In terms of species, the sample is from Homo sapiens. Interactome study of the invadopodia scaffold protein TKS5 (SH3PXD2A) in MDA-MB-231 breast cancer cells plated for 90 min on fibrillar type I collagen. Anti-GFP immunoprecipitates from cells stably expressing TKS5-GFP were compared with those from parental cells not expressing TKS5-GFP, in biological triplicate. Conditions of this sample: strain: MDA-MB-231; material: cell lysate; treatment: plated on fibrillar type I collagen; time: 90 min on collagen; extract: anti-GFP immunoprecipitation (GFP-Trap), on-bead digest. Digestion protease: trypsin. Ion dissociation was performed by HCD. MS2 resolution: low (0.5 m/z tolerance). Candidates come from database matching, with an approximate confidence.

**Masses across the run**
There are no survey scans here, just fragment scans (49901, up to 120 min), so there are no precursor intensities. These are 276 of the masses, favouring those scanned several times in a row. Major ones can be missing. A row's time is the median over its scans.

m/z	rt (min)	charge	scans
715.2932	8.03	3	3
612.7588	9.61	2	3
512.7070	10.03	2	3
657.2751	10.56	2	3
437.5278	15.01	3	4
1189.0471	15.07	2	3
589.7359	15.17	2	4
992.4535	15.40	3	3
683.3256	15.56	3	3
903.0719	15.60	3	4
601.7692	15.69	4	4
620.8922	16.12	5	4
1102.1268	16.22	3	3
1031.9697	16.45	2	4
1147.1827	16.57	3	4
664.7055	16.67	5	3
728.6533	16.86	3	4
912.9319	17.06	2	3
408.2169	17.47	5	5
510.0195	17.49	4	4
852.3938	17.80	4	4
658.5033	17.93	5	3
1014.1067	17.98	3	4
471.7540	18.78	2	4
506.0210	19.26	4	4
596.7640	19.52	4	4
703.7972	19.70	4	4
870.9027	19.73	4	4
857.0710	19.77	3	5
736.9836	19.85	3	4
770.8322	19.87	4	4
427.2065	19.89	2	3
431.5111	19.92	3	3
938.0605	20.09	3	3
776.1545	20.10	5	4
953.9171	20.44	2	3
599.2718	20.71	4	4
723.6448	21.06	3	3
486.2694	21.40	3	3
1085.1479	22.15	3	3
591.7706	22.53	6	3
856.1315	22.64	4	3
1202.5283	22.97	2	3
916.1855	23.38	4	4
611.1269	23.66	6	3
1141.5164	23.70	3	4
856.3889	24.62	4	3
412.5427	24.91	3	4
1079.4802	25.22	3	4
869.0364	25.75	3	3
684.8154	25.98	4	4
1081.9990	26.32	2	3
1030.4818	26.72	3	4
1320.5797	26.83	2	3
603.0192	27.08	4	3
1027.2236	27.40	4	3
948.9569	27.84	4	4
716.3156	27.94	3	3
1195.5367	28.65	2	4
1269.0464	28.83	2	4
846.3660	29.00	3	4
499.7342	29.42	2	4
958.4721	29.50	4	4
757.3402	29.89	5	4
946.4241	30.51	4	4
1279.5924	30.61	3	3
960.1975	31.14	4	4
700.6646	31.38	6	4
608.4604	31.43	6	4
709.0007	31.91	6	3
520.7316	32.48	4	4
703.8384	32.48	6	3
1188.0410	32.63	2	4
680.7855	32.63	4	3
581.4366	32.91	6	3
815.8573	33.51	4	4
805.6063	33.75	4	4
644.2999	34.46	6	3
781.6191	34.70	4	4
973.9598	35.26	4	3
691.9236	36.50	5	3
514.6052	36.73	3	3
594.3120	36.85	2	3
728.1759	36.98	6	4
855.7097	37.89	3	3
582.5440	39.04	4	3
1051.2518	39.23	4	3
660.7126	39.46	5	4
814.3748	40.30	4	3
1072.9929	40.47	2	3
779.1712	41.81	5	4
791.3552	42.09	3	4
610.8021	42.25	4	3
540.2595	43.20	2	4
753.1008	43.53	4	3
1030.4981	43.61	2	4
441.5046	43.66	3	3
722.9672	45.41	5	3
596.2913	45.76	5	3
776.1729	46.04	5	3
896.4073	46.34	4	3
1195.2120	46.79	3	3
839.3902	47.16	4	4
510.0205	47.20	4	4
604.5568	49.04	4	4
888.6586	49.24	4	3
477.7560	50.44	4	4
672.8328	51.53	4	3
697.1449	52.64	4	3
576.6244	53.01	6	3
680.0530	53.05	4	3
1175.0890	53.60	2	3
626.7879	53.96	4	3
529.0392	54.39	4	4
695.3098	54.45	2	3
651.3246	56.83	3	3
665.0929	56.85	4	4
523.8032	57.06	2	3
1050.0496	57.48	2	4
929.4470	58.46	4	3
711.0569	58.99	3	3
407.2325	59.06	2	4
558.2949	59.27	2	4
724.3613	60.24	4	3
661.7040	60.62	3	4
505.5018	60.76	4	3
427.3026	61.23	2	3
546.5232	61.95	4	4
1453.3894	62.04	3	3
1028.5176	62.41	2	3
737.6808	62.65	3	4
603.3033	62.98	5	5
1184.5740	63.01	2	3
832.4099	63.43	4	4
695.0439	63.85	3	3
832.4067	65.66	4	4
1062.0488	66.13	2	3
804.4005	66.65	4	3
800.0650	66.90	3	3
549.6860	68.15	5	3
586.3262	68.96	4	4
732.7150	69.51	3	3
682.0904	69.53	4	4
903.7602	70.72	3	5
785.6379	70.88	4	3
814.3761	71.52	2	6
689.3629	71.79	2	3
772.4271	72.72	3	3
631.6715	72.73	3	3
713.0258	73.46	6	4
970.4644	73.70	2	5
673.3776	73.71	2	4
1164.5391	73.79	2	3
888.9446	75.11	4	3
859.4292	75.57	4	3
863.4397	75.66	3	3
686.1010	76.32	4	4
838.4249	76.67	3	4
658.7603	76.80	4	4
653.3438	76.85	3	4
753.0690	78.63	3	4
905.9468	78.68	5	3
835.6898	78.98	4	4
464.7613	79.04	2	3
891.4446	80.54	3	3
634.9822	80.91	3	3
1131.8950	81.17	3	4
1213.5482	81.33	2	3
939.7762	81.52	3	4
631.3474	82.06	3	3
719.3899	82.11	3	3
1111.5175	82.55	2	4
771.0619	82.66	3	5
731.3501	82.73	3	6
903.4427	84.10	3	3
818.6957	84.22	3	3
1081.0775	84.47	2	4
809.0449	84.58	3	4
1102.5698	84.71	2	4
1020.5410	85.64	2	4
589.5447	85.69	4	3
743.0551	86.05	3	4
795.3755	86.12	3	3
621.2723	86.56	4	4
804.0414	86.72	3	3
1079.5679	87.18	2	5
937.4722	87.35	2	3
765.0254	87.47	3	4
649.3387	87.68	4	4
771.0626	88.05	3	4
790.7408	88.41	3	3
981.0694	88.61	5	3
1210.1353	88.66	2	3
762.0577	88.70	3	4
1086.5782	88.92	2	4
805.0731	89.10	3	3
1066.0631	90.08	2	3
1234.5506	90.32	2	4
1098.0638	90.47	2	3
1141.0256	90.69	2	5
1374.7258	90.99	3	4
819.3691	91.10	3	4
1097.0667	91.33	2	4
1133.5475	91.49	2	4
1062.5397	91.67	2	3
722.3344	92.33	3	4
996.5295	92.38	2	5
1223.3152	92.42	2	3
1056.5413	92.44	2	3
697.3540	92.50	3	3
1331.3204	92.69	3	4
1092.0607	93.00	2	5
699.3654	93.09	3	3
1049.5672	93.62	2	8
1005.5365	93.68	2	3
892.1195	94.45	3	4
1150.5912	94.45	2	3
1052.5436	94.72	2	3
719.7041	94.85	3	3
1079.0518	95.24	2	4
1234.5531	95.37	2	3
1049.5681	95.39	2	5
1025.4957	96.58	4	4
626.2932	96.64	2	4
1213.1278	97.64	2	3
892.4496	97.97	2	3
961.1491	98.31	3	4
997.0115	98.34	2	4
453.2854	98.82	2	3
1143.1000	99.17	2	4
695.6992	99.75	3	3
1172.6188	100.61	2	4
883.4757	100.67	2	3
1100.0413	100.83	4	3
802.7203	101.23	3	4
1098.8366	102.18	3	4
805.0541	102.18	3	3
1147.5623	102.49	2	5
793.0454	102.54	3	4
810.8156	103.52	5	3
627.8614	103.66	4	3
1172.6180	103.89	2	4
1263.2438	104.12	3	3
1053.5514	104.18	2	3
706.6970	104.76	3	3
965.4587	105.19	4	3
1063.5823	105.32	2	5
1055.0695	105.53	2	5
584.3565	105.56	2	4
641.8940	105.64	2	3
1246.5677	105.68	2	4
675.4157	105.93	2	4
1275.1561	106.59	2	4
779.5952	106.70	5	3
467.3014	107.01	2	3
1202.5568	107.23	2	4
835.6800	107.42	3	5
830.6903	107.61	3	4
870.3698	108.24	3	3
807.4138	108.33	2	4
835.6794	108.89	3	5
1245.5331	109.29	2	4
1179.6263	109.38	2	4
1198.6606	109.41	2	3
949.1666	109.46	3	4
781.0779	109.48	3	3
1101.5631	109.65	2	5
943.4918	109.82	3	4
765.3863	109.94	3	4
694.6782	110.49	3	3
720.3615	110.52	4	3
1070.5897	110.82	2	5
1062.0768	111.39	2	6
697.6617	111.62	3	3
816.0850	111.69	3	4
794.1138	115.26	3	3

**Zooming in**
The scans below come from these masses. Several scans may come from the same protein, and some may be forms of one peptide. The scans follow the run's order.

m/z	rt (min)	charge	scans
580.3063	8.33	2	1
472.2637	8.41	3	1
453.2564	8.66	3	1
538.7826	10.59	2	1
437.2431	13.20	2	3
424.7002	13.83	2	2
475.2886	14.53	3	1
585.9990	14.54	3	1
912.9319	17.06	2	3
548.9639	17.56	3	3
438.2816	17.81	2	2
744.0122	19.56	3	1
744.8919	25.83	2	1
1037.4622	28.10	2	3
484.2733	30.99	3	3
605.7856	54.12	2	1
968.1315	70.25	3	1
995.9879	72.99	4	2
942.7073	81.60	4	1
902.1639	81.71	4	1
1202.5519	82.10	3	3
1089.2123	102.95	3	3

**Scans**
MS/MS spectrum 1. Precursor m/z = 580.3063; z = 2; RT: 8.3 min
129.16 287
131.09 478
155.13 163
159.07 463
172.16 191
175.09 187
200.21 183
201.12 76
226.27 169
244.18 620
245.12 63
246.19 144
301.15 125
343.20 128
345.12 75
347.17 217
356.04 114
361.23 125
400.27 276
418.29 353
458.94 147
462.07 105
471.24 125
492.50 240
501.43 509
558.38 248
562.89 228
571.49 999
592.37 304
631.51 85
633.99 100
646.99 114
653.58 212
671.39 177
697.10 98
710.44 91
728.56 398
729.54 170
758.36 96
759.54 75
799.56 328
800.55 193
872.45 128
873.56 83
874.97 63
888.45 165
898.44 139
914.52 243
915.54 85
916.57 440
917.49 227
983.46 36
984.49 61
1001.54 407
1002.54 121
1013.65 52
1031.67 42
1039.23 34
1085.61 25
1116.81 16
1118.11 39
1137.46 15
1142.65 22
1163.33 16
Matched peaks: 571.49 precursor-H2O^2, 244.18 y2, 501.43 y10^2, 131.09 a2, 159.07 b2, 916.57 b10, 1001.54 y10, 728.56 y7, 799.56 y8, 129.16 y1-H2O, 400.27 y8^2, 558.38 y5, 914.52 y9, 917.49 b10 isotope, 800.55 y8 isotope, 671.39 y6, 729.54 y7 isotope, 226.27 y2-H2O, 888.45 a10, 458.94 b10^2, 246.19 b3, 898.44 b10-H2O, 343.20 b4-H2O, 471.24 b6-H2O, 361.23 b4, 1002.54 y10 isotope, 758.36 b8, 710.44 y7-H2O, 915.54 y9 isotope, 345.12 y3, 984.49 y10-NH3, 1013.65 b11, 983.46 y10-H2O
Possible identities:
* SASDAGIRGTPK	very strong, 99%

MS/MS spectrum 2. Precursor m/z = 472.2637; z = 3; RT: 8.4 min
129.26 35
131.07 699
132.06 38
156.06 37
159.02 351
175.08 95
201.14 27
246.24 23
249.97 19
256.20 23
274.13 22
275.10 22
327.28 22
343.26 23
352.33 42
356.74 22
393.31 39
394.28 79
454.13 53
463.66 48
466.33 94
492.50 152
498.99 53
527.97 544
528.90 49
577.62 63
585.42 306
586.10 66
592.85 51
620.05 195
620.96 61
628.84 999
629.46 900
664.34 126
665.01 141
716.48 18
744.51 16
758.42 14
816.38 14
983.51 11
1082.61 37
Relative to scan 1, this peptide measures about 255.17 Da heavier. Recurring here: scan 1's b2, b3 and b8. Shifted by that mass, divided by the ion's charge: scan 1's y7 to 983.51 (y9 here), y8^2 to 527.97 (y10^2 here), y10^2 to 628.84 (y12^2 here).
Matched peaks: 628.84 y12^2, 131.07 a2, 527.97 y10^2, 159.02 b2, 585.42 y11^2, 620.05 y12-H2O^2, 492.50 y9^2, 664.34 y13^2, 175.08 y1, 466.33 precursor-H2O^3, 463.66 y8^2, 352.33 y10^3, 256.20 y2-H2O, 246.24 b3, 274.13 y2, 758.42 b8, 983.51 y9
Possible identities:
* SASDAGIRGTPKVR	very strong, 99%

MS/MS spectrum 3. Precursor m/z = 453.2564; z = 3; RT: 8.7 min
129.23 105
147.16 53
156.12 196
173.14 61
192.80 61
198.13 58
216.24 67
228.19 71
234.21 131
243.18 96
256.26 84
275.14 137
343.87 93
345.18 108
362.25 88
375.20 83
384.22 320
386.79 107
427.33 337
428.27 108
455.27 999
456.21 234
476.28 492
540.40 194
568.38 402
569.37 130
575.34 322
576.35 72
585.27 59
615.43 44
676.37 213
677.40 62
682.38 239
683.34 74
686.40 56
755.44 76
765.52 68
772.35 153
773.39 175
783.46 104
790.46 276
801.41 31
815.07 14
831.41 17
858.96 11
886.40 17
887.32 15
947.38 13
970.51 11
Matched peaks: 455.27 b4, 476.28 y4, 568.38 b5, 427.33 a4, 575.34 y5, 384.22 b3, 790.46 y7, 682.38 b6, 456.21 b4 isotope, 676.37 y6, 540.40 a5, 773.39 y7-NH3, 234.21 y2, 569.37 b5 isotope, 345.18 y3-NH3, 386.79 y7-H2O^2, 783.46 b7, 362.25 y3, 256.26 b2, 683.34 b6 isotope, 576.35 y5 isotope, 765.52 b7-H2O, 216.24 y2-H2O, 677.40 y6 isotope, 192.80 b3^2, 147.16 y1
Possible identities:
* RVQALNTVNQSK	very strong, 99%

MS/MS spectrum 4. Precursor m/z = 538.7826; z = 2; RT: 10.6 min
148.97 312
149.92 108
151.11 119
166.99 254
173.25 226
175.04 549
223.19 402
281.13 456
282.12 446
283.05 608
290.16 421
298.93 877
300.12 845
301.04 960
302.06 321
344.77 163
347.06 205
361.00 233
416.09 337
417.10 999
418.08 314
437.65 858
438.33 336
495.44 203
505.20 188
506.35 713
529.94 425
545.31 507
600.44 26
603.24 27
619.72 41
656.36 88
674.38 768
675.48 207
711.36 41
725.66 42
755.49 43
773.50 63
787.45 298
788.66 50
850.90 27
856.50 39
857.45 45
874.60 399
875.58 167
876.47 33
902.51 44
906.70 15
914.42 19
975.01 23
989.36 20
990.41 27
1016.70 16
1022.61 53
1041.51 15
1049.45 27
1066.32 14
Matched peaks: 417.10 y3, 437.65 y7^2, 674.38 y5, 175.04 y1 or a2, 545.31 y4, 529.94 precursor-H2O^2, 290.16 b3, 874.60 y7, 418.08 y3 isotope, 787.45 y6, 675.48 y5 isotope, 495.44 y8^2, 875.58 y7 isotope, 656.36 y5-H2O, 773.50 b7, 857.45 y7-NH3, 902.51 b8, 755.49 b7-H2O, 856.50 y7-H2O
Possible identities:
* SDSLEKIER	very strong, 99%

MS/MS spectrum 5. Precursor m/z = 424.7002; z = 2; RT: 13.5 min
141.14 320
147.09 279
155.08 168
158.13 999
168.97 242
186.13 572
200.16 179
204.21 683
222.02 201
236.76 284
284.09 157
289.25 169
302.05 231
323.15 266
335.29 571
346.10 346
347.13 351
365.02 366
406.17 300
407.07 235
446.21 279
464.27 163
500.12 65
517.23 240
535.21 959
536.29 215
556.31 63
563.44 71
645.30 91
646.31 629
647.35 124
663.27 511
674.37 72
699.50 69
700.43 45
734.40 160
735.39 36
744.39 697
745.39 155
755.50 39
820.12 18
Matched peaks: 158.13 a2, 535.21 y5, 204.21 y2, 186.13 b2, 335.29 y3, 663.27 y6, 446.21 y4-H2O, 147.09 y1, 168.97 b2-NH3, 517.23 y5-H2O, 536.29 y5 isotope, 464.27 y4, 734.40 y7, 645.30 b6, 674.37 a7, 735.39 y7 isotope
Possible identities:
* NAQAEMGK	very strong, 99%

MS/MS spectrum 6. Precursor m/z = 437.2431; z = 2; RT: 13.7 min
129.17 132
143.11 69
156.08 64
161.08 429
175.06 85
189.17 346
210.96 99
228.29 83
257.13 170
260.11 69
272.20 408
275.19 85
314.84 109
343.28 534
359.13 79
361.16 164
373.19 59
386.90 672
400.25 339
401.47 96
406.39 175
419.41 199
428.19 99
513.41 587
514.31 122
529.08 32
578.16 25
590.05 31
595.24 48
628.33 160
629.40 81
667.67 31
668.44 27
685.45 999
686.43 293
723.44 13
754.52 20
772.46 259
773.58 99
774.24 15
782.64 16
Matched peaks: 685.45 y6, 386.90 y7^2, 513.41 y4, 343.28 y6^2, 161.08 a2, 272.20 y2, 189.17 b2, 400.25 y3, 686.43 y6 isotope, 772.46 y7, 257.13 y4^2, 361.16 b4, 628.33 y5, 514.31 y4 isotope, 314.84 y5^2, 428.19 precursor-H2O^2, 773.58 y7 isotope, 175.06 y1, 629.40 y5 isotope, 754.52 y7-H2O
Possible identities:
* TSGDLKPR	very strong, 99%

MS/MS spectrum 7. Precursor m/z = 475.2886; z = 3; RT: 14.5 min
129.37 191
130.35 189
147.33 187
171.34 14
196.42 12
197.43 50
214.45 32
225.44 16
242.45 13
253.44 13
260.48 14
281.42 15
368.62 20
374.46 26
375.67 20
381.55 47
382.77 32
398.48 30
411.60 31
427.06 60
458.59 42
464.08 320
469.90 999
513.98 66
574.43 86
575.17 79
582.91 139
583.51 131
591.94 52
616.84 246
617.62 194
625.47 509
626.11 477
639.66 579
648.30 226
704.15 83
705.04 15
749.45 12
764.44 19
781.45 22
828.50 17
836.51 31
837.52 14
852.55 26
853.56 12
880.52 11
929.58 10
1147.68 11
Matched peaks: 639.66 b12^2, 648.30 y12^2, 147.33 y1, 582.91 b11^2 or y11-H2O^2, 513.98 y10^2, 591.94 y11^2, 398.48 b3, 374.46 y4, 781.45 b7, 828.50 y8, 929.58 y9
Possible identities:
* QLRPTGQLRGGLK	very strong, 99%

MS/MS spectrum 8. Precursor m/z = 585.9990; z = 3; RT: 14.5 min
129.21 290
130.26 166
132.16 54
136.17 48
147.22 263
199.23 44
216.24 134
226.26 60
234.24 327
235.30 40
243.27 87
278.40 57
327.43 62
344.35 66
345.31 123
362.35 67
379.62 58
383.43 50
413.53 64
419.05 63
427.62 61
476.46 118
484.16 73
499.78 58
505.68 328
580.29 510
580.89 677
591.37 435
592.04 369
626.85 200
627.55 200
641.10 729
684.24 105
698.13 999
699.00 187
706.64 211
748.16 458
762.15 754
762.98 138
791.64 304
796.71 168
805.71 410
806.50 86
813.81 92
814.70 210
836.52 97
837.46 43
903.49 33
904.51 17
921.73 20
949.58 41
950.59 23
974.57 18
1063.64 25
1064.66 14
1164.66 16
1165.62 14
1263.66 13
Relative to scan 3, this peptide measures about 398.23 Da heavier. Recurring here: scan 3's y1, y2, y3 and y4.
Matched peaks: 698.13 b12^2, 762.15 b13^2, 641.10 b11^2, 580.29 precursor-H2O^3, 591.37 b10^2, 805.71 b14^2, 505.68 y13^3, 234.24 y2, 129.21 y1-H2O, 147.22 y1, 796.71 b14-H2O^2, 216.24 y2-H2O, 345.31 y3-NH3, 476.46 y4, 836.52 b7-NH3, 243.27 b2, 484.16 b8^2, 362.35 y3, 344.35 y3-H2O, 278.40 b4^2, 837.46 b7-NH3 isotope, 949.58 b8-NH3, 903.49 y8, 1063.64 b9-NH3, 950.59 b8-NH3 isotope, 974.57 y9, 904.51 y8 isotope, 1064.66 b9-NH3 isotope
Possible identities:
* IERRVQALNTVNQSK	very strong, 99%

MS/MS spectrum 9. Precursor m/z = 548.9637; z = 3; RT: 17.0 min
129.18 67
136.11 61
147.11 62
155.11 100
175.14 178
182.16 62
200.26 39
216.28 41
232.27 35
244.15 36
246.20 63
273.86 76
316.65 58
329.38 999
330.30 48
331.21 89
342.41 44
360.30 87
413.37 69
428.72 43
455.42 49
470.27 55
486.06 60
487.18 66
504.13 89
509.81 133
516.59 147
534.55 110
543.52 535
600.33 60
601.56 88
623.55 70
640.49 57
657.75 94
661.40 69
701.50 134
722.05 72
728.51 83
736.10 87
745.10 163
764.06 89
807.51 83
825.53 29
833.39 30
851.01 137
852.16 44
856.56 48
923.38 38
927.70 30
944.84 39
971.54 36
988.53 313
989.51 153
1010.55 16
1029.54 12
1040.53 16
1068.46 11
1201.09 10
Matched peaks: 329.38 y6^2, 988.53 b9, 175.14 y1, 745.10 y14^2, 989.51 b9 isotope, 701.50 b6, 657.75 b12^2 or y6, 331.21 y3, 736.10 b14^2 or y14-H2O^2, 623.55 y12^2, 129.18 a1, 136.11 b2^2, 640.49 y6-NH3, 971.54 b9-NH3
Possible identities:
* RNESLTATDGLRGVR	very strong, 99%

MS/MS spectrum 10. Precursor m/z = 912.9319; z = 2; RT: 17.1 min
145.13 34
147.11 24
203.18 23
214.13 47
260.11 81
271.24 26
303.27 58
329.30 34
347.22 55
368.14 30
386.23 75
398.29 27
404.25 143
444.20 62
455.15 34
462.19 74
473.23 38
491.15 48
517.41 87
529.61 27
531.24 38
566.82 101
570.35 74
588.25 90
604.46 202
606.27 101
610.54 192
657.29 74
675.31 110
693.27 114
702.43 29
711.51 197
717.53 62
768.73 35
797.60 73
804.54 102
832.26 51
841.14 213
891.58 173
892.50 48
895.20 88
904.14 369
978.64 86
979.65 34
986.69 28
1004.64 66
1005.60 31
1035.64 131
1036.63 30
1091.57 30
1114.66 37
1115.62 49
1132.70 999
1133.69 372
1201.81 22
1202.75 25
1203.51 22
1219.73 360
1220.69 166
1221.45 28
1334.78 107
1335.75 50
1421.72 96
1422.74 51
Matched peaks: 1132.70 y11, 1133.69 y11 isotope, 904.14 precursor-H2O^2, 1219.73 y12, 841.14 y17^2, 604.46 y5, 711.51 y14^2, 610.54 y12^2, 891.58 y8, 1220.69 y12 isotope, 404.25 b5 or y3, 1035.64 y10, 693.27 b8, 675.31 b8-H2O, 1334.78 y13, 804.54 y7, 566.82 y11^2, 606.27 b7, 1421.72 y14 or b16, 588.25 b7-H2O, 517.41 y4, 978.64 y9, 386.23 b5-H2O, 797.60 y16^2, 717.53 y6, 303.27 y2, 1335.75 y13 isotope, 1115.62 y11-NH3, 892.50 y8 isotope, 491.15 b6, 214.13 b3-H2O, 473.23 b6-H2O, 1114.66 y11-H2O, 979.65 y9 isotope, 145.13 b2, 1036.63 y10 isotope, 271.24 b4-H2O, 1202.75 y12-NH3, 147.11 y1, 1201.81 y12-H2O
Possible identities:
* GSSGDSDSPGSSSLSLTRK	very strong, 98%

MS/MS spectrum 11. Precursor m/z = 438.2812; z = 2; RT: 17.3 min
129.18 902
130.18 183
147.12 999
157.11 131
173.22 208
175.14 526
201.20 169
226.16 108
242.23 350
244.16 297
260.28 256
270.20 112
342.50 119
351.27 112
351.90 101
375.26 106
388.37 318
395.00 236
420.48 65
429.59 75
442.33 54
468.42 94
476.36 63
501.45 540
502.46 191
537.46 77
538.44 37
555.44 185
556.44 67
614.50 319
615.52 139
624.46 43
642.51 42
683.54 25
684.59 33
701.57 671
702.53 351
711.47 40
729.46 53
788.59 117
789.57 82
Matched peaks: 147.12 a2 or y1, 129.18 y1-H2O, 701.57 y6, 501.45 y4, 175.14 b2, 702.53 y6 isotope, 242.23 y2-H2O, 614.50 y5, 388.37 y3, 244.16 b3-H2O, 260.28 y2, 395.00 y7^2, 502.46 y4 isotope, 615.52 y5 isotope, 157.11 b2-H2O, 342.50 y6-H2O^2, 788.59 y7, 351.27 y6^2, 375.26 b4, 729.46 b7, 711.47 b7-H2O, 684.59 y6-NH3, 683.54 y6-H2O
Possible identities:
* SSSLLKLK	very strong, 99%

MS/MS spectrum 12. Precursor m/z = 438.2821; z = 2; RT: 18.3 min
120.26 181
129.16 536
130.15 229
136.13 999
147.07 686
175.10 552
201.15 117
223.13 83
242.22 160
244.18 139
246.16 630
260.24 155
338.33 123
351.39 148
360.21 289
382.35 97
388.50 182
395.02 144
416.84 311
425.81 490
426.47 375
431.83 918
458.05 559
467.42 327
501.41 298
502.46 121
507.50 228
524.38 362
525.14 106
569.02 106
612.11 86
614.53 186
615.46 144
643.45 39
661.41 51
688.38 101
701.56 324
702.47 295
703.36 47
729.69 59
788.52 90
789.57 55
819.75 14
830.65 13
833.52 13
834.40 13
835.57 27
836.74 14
The same precursor as scan 11. Shared peaks include that scan's b7, y2, y4, y5, y6, y6^2, y7 and y7^2.
Matched peaks: 147.07 a2 or y1, 175.10 b2, 129.16 y1-H2O, 701.56 y6, 501.41 y4, 614.53 y5, 242.22 y2-H2O, 260.24 y2, 351.39 y6^2, 395.02 y7^2, 244.18 b3-H2O, 502.46 y4 isotope, 788.52 y7, 729.69 b7, 789.57 y7 isotope
Possible identities:
* SSSLLKLK	very strong, 99%

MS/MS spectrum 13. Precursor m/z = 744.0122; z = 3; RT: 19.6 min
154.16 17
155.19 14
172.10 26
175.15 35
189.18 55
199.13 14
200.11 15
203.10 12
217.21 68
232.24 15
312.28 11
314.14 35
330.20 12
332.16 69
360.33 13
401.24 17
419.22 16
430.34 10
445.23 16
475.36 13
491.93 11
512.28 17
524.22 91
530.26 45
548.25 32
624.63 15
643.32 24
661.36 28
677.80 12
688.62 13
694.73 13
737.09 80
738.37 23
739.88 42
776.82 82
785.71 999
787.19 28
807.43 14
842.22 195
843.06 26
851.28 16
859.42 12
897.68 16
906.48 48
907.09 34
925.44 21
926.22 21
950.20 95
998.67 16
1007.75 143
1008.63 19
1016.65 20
Matched peaks: 785.71 y15^2, 842.22 y16^2, 1007.75 y19^2, 950.20 y18^2, 524.22 y15^3, 776.82 y15-H2O^2 or y15-NH3^2, 737.09 y14^2, 332.16 b3, 217.21 b2, 189.18 a2, 906.48 y17^2, 530.26 b5-H2O, 175.15 y1, 314.14 b3-H2O, 548.25 b5, 661.36 b6, 643.32 b6-H2O, 738.37 precursor-H2O^3
Possible identities:
* SEDSELPPQTASEAPSEGSRR	very strong, 99%

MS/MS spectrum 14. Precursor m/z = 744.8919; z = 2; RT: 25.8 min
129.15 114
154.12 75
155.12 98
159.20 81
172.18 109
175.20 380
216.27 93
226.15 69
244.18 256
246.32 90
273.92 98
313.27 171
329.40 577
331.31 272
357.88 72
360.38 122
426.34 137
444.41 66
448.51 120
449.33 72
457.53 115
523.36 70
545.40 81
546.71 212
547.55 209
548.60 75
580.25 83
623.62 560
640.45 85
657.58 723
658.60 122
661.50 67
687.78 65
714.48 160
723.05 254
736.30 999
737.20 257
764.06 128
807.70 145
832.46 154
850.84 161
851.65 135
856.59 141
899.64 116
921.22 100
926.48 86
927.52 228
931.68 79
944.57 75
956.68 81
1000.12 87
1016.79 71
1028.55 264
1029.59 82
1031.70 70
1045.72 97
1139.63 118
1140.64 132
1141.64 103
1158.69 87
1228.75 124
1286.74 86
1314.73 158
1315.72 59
Against scan 9, the neutral mass is about 156.10 Da lighter. Shared peaks include that scan's y1, y3 and y12^2. Moved by the same mass: that scan's b6 to 545.40 (b5 here), b9 to 832.46 (b8 here).
Matched peaks: 736.30 precursor-H2O^2, 657.58 y6, 623.62 y12^2, 175.20 y1, 331.31 y3, 244.18 b2, 313.27 y3-H2O or b3-H2O, 1314.73 b13, 832.46 b8, 856.59 y8-NH3, 426.34 b4-H2O, 1140.64 b11-H2O, 1228.75 y12-NH3, 658.60 y6 isotope, 1045.72 y10, 216.27 a2, 1158.69 y11 or b11, 1286.74 a13, 640.45 y6-NH3, 545.40 b5, 944.57 y9, 523.36 y10^2, 226.15 b2-H2O, 444.41 b4, 1315.72 b13 isotope
Possible identities:
* NESLTATDGLRGVR	very strong, 99%

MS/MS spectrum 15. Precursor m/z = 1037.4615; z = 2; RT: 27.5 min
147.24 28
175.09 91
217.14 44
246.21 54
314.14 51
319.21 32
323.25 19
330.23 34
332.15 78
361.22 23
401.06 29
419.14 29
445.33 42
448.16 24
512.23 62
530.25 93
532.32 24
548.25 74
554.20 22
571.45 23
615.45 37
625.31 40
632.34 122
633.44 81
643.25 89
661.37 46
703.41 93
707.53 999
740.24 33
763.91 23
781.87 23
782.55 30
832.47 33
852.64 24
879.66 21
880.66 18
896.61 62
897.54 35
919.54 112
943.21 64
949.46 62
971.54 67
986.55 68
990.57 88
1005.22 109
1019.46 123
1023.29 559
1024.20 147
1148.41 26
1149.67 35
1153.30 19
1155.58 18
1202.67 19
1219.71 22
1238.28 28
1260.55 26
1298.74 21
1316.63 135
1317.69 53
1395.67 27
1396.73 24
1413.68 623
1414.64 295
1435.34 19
Compared with scan 13, the neutral mass is about 156.11 Da lighter. The peaks in common include scan 13's b2, b3, b5, b6 and y1. Moved by the same mass, divided by the ion's charge: scan 13's y15^2 to 707.53 (y14^2 here), y16^2 to 763.91 (y15^2 here).
Matched peaks: 707.53 y14^2, 1413.68 y14, 1414.64 y14 isotope, 1316.63 y13, 632.34 y6, 919.54 y9, 703.41 y7, 530.25 b5-H2O, 175.09 y1, 643.25 b6-H2O, 990.57 y10, 332.15 b3, 548.25 b5, 1317.69 y13 isotope, 314.14 b3-H2O, 661.37 b6, 217.14 b2, 832.47 y8, 740.24 b7-H2O, 319.21 y3, 401.06 b4-H2O, 419.14 b4, 1395.67 y14-H2O, 448.16 y4, 763.91 y15^2, 1219.71 y12, 1298.74 y13-H2O, 1155.58 b11
Possible identities:
* SEDSELPPQTASEAPSEGSR	very strong, 99%

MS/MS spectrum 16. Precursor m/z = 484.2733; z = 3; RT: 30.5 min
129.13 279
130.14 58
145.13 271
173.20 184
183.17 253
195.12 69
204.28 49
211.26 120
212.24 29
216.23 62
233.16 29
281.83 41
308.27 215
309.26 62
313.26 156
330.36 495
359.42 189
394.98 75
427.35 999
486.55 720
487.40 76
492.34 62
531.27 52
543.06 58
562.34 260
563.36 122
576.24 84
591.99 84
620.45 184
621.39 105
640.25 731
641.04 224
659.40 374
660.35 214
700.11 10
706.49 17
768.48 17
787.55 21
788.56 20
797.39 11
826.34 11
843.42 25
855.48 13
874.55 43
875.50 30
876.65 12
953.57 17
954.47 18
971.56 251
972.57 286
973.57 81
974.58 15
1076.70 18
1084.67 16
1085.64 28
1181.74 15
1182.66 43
Matched peaks: 427.35 y13^3, 640.25 y13^2, 486.55 y10^2, 330.36 y7^2, 659.40 y7, 129.13 y1-H2O, 145.13 a2, 562.34 y6, 971.56 y10, 173.20 b2, 563.36 y6 isotope, 543.06 y11^2, 204.28 y2, 874.55 y9, 281.83 y6^2, 875.50 y9 isotope, 233.16 y5^2, 787.55 y8, 1084.67 y11, 1181.74 y12
Possible identities:
* ATPPIPSKPPGGFGK	very strong, 99%

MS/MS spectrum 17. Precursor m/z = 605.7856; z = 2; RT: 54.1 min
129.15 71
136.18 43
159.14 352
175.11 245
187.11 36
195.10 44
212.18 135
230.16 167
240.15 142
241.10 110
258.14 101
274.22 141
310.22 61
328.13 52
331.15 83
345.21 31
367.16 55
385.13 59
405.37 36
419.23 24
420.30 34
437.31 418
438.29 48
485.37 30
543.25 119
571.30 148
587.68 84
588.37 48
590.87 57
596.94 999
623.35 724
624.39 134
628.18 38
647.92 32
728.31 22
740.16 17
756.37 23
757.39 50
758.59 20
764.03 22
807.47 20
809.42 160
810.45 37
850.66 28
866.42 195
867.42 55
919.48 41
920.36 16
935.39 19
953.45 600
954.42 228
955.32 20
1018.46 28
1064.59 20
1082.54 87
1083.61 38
Matched peaks: 596.94 precursor-H2O^2, 623.35 y4, 953.45 y7, 437.31 y3, 159.14 imm. W, 175.11 y1, 954.42 y7 isotope, 866.42 y6, 230.16 a2, 809.42 y5, 571.30 b5-NH3, 240.15 b2-H2O, 274.22 y2, 624.39 y4 isotope, 258.14 b2, 1082.54 y8, 385.13 b4-NH3, 867.42 y6 isotope, 328.13 b3-NH3, 757.39 b6-NH3, 438.29 y3 isotope, 588.37 b5, 136.18 imm. Y, 919.48 b7-H2O, 1083.61 y8 isotope, 810.45 y5 isotope, 405.37 y5^2, 420.30 y3-NH3, 345.21 b3, 1018.46 b8-H2O, 419.23 y3-H2O, 756.37 b6-H2O, 1064.59 y8-H2O, 935.39 y7-H2O
Possible identities:
* QESGWWYVR	very strong, 99%

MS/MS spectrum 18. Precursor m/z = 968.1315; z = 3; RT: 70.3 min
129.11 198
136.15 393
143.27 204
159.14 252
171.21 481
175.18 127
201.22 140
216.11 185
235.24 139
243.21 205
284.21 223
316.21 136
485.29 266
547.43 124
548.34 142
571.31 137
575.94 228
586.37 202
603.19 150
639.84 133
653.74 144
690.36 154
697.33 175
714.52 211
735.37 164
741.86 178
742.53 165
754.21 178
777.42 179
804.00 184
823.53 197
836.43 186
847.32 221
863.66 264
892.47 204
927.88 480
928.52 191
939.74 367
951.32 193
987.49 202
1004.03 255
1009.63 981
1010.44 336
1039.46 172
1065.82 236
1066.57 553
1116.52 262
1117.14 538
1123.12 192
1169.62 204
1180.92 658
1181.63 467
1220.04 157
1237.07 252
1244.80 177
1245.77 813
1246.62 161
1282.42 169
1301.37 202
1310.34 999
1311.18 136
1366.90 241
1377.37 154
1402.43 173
Matched peaks: 1310.34 y22^2, 1009.63 y17^2, 1245.77 y21^2, 1180.92 y20^2, 171.21 b2, 927.88 y16^2, 136.15 imm. Y, 939.74 b16^2, 863.66 y15^2, 1116.52 y19^2, 1366.90 y23^2, 1065.82 y18^2, 284.21 b3, 1169.62 b20-H2O^2, 804.00 b14-H2O^2, 741.86 y13^2, 1402.43 y24^2, 1220.04 b21-H2O^2, 316.21 y3-NH3, 639.84 y11^2, 175.18 y1, 547.43 y5
Possible identities:
* VALEEETIYENEGFRPYAEDTLSAR	very strong, 99%

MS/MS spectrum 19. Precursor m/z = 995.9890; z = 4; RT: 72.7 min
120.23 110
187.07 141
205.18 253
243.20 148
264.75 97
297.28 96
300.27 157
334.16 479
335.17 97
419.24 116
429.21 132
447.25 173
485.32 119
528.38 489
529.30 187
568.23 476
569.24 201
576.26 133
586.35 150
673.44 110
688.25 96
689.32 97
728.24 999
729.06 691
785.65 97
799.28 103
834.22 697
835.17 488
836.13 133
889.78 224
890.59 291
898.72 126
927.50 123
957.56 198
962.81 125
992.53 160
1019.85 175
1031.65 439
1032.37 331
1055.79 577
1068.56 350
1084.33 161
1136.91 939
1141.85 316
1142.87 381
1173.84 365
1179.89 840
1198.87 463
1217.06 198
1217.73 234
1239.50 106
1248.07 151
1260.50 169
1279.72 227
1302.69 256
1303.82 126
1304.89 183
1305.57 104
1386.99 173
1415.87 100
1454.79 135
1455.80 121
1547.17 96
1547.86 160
Matched peaks: 834.22 y16^2, 528.38 y5, 334.16 b3, 1031.65 y28^3, 1141.85 y21^2, 890.59 b8, 205.18 b2, 529.30 y5 isotope, 1019.85 y19^2, 447.25 b4, 1084.33 y20^2, 1248.07 y23^2, 187.07 b2-H2O, 1454.79 y14, 576.26 b5, 429.21 b4-H2O, 962.81 y18^2, 1455.80 y14 isotope, 419.24 a4, 799.28 y22^3, 785.65 y15^2, 264.75 y5^2
Possible identities:
* FGELEGWAPSHYLVLDENEQPDPSGKELDTVPAKGR	strong, 90%

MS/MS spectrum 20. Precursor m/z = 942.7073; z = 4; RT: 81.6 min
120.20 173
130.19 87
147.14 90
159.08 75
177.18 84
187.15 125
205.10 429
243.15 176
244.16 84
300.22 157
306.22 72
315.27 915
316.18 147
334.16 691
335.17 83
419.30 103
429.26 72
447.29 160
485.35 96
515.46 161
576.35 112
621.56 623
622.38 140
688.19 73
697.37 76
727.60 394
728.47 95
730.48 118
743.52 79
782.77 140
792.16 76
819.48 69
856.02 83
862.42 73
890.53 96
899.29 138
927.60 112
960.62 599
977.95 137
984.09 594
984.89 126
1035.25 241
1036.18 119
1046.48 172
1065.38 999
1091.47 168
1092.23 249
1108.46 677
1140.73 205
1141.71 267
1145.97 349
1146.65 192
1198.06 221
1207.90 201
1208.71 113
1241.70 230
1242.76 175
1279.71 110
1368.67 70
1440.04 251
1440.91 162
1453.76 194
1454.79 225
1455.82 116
Relative to scan 19, the neutral mass is about 213.13 Da lighter. Recurring here: that scan's b2, b3, b4, b5 and b8. Moved by the same mass, divided by the ion's charge: scan 19's y5 to 315.27 (y3 here), y14 to 1241.70 (y12 here), y16^2 to 727.60 (y14^2 here), y18^2 to 856.02 (y16^2 here), y21^2 to 1035.25 (y19^2 here).
Matched peaks: 315.27 y3, 334.16 b3, 621.56 y12^2, 984.09 y27^3, 205.10 b2, 727.60 y14^2, 1145.97 y31^3, 1035.25 y19^2, 1241.70 y12, 1207.90 y33^3 or b33^3, 1453.76 y14, 1242.76 y12 isotope, 1091.47 y20^2, 515.46 y5, 447.29 b4, 977.95 y18^2 or y27-H2O^3, 187.15 b2-H2O, 576.35 b5, 890.53 b8, 147.14 y1, 130.19 y1-NH3, 177.18 a2, 856.02 y16^2, 743.52 y7, 159.08 imm. W, 862.42 a8, 688.19 b12^2, 306.22 a3, 429.26 b4-H2O, 819.48 b7
Possible identities:
* FGELEGWAPSHYLVLDENEQPDPSGKELDTVPAK	very strong, 99%

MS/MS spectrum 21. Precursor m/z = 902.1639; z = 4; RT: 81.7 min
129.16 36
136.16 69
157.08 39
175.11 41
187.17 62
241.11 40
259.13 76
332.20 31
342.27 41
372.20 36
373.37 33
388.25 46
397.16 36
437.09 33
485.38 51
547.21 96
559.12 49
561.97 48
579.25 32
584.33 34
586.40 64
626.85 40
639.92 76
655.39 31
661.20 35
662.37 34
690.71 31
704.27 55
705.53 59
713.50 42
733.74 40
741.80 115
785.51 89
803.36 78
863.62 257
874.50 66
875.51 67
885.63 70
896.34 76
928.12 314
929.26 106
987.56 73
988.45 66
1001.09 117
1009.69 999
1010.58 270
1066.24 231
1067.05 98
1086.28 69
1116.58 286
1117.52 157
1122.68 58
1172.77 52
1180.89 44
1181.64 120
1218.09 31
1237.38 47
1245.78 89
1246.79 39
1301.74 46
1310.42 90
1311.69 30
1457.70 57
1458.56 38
Compared with scan 18, the neutral mass is about 703.25 Da heavier. Recurring here: scan 18's y11^2, y13^2, y15^2, y16^2, y17^2, y18^2, y21^2 and y22^2. Moved by the same mass: scan 18's b2 to 874.50 (b9 here), b3 to 987.56 (b10 here).
Matched peaks: 1009.69 y17^2, 928.12 y16^2, 1116.58 b11 or y19^2, 863.62 y15^2, 1066.24 y18^2, 741.80 y13^2, 547.21 y5, 1310.42 y22^2, 1245.78 y21^2, 785.51 b8-H2O, 803.36 b8, 639.92 y11^2, 987.56 b10, 136.16 imm. Y, 874.50 b9, 1122.68 y10, 1457.70 b14-H2O, 704.27 b7, 561.97 y10^2, 713.50 y12^2, 175.11 y1, 1458.56 b14-H2O isotope, 129.16 a2
Possible identities:
* VGESSEDVALEEETIYENEGFRPYAEDTLSAR	very strong, 99%

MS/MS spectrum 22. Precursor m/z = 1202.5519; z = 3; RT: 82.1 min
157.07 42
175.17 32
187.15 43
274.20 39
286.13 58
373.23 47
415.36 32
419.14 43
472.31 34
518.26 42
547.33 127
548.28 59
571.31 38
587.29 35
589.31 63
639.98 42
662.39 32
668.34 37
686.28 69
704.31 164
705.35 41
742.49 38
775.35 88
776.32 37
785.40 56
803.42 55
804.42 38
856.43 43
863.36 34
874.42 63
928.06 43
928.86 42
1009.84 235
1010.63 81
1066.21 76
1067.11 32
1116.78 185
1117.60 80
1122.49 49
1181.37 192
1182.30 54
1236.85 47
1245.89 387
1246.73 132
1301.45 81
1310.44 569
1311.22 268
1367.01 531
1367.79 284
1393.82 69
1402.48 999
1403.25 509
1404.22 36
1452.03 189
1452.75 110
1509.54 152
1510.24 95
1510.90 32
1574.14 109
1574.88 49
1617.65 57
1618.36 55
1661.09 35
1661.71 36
Same neutral mass as scan 21, in a different charge state and at about the same time. Recurring here: scan 21's y5, y10, y11^2, y16^2, y17^2, y18^2, y21^2 and y22^2.
Matched peaks: 1402.48 y24^2, 1310.44 y22^2, 1367.01 y23^2, 1245.89 y21^2, 1009.84 y17^2, 1181.37 y20^2, 1452.03 y25^2, 1116.78 y19^2 or b11, 704.31 b7, 1509.54 y26^2, 547.33 y5, 1574.14 y27^2, 775.35 a8, 1301.45 y22-H2O^2, 1066.21 y18^2, 874.42 b9, 589.31 b6, 548.28 y5 isotope, 286.13 b3, 1617.65 y28^2, 785.40 b8-H2O, 803.42 b8, 1122.49 y10, 373.23 b4, 1236.85 y21-H2O^2, 928.06 y16^2, 856.43 b9-H2O, 639.98 y11^2, 705.35 b7 isotope, 274.20 y5^2, 571.31 b6-H2O, 1661.09 y29^2, 175.17 y1, 662.39 y6
Possible identities:
* VGESSEDVALEEETIYENEGFRPYAEDTLSAR	very strong, 99%

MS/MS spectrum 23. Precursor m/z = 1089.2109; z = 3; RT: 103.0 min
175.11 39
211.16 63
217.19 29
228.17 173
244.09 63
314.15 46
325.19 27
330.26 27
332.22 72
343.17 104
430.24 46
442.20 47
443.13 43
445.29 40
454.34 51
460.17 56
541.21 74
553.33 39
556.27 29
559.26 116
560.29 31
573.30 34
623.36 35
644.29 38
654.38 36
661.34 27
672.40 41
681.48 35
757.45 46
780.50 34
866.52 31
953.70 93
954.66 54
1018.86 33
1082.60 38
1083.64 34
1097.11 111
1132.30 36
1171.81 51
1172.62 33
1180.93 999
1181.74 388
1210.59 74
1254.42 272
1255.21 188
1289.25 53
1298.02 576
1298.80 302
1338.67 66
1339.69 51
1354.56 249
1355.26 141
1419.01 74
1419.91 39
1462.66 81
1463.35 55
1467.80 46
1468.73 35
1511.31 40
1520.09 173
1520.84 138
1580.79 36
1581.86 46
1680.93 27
Compared with scan 17, the neutral mass is about 2055.05 Da heavier. Shared peaks include scan 17's y1, y4, y6 and y8.
Matched peaks: 1180.93 y20^2, 1298.02 y22^2, 1254.42 y21^2, 1354.56 y23^2, 1520.09 y26^2, 228.17 b2, 559.26 b5, 343.17 b3, 953.70 y15^2 or y7, 1462.66 y25^2, 1419.01 y24^2, 541.21 b5-H2O, 1210.59 y9, 1338.67 y10, 211.16 b2-NH3, 1339.69 y10 isotope, 430.24 b4, 1467.80 y11, 672.40 b6, 175.11 y1, 1082.60 y8, 654.38 b6-H2O, 1132.30 y19^2, 1580.79 y12, 1468.73 y11 isotope, 623.36 y4, 866.52 y6, 560.29 b5 isotope, 325.19 b3-H2O
Possible identities:
* VQDSEISFPAGVEVQVLEKQESGWWYVR	very strong, 98%

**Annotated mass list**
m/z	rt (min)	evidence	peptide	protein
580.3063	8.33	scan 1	SASDAGIRGTPK	SH3PXD2A
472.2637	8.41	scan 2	SASDAGIRGTPKVR	SH3PXD2A
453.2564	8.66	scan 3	RVQALNTVNQSK	SH3PXD2A
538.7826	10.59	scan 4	SDSLEKIER	SH3PXD2A
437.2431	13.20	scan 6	TSGDLKPR	SH3PXD2A
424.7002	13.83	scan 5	NAQAEMGK	SH3PXD2A
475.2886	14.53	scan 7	QLRPTGQLRGGLK	SH3PXD2A
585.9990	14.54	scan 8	IERRVQALNTVNQSK	SH3PXD2A
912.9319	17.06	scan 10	GSSGDSDSPGSSSLSLTRK	SH3PXD2A
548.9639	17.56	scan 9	RNESLTATDGLRGVR	SH3PXD2A
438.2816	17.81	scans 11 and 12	SSSLLKLK	SH3PXD2A
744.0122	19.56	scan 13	SEDSELPPQTASEAPSEGSRR	SH3PXD2A
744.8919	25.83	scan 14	NESLTATDGLRGVR	SH3PXD2A
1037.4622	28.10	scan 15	SEDSELPPQTASEAPSEGSR	SH3PXD2A
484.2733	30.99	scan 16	ATPPIPSKPPGGFGK	SH3PXD2A
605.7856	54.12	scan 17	QESGWWYVR	SH3PXD2A
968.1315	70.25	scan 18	VALEEETIYENEGFRPYAEDTLSAR	SH3PXD2A
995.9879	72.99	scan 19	FGELEGWAPSHYLVLDENEQPDPSGKELDTVPAKGR	SH3PXD2A
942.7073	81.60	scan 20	FGELEGWAPSHYLVLDENEQPDPSGKELDTVPAK	SH3PXD2A
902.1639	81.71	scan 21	VGESSEDVALEEETIYENEGFRPYAEDTLSAR	SH3PXD2A
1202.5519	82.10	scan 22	VGESSEDVALEEETIYENEGFRPYAEDTLSAR	SH3PXD2A
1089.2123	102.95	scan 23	VQDSEISFPAGVEVQVLEKQESGWWYVR	SH3PXD2A

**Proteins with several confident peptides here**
- Scans 1, 2, 3, 4, 5, 6, 7, 8, 9, 10, 11, 12, 13, 14, 15, 16, 17, 18, 19, 20, 21, 22 and 23: 21 peptides of SH3 and PX domain-containing protein 2A (SH3PXD2A, Q5TCZ1). These scans cover residues 605-655, 665-672, 676-683, 714-735, 781-793, 797-817, 854-917, 923-943, 945-959 and 999-1013 of its 1133 residues.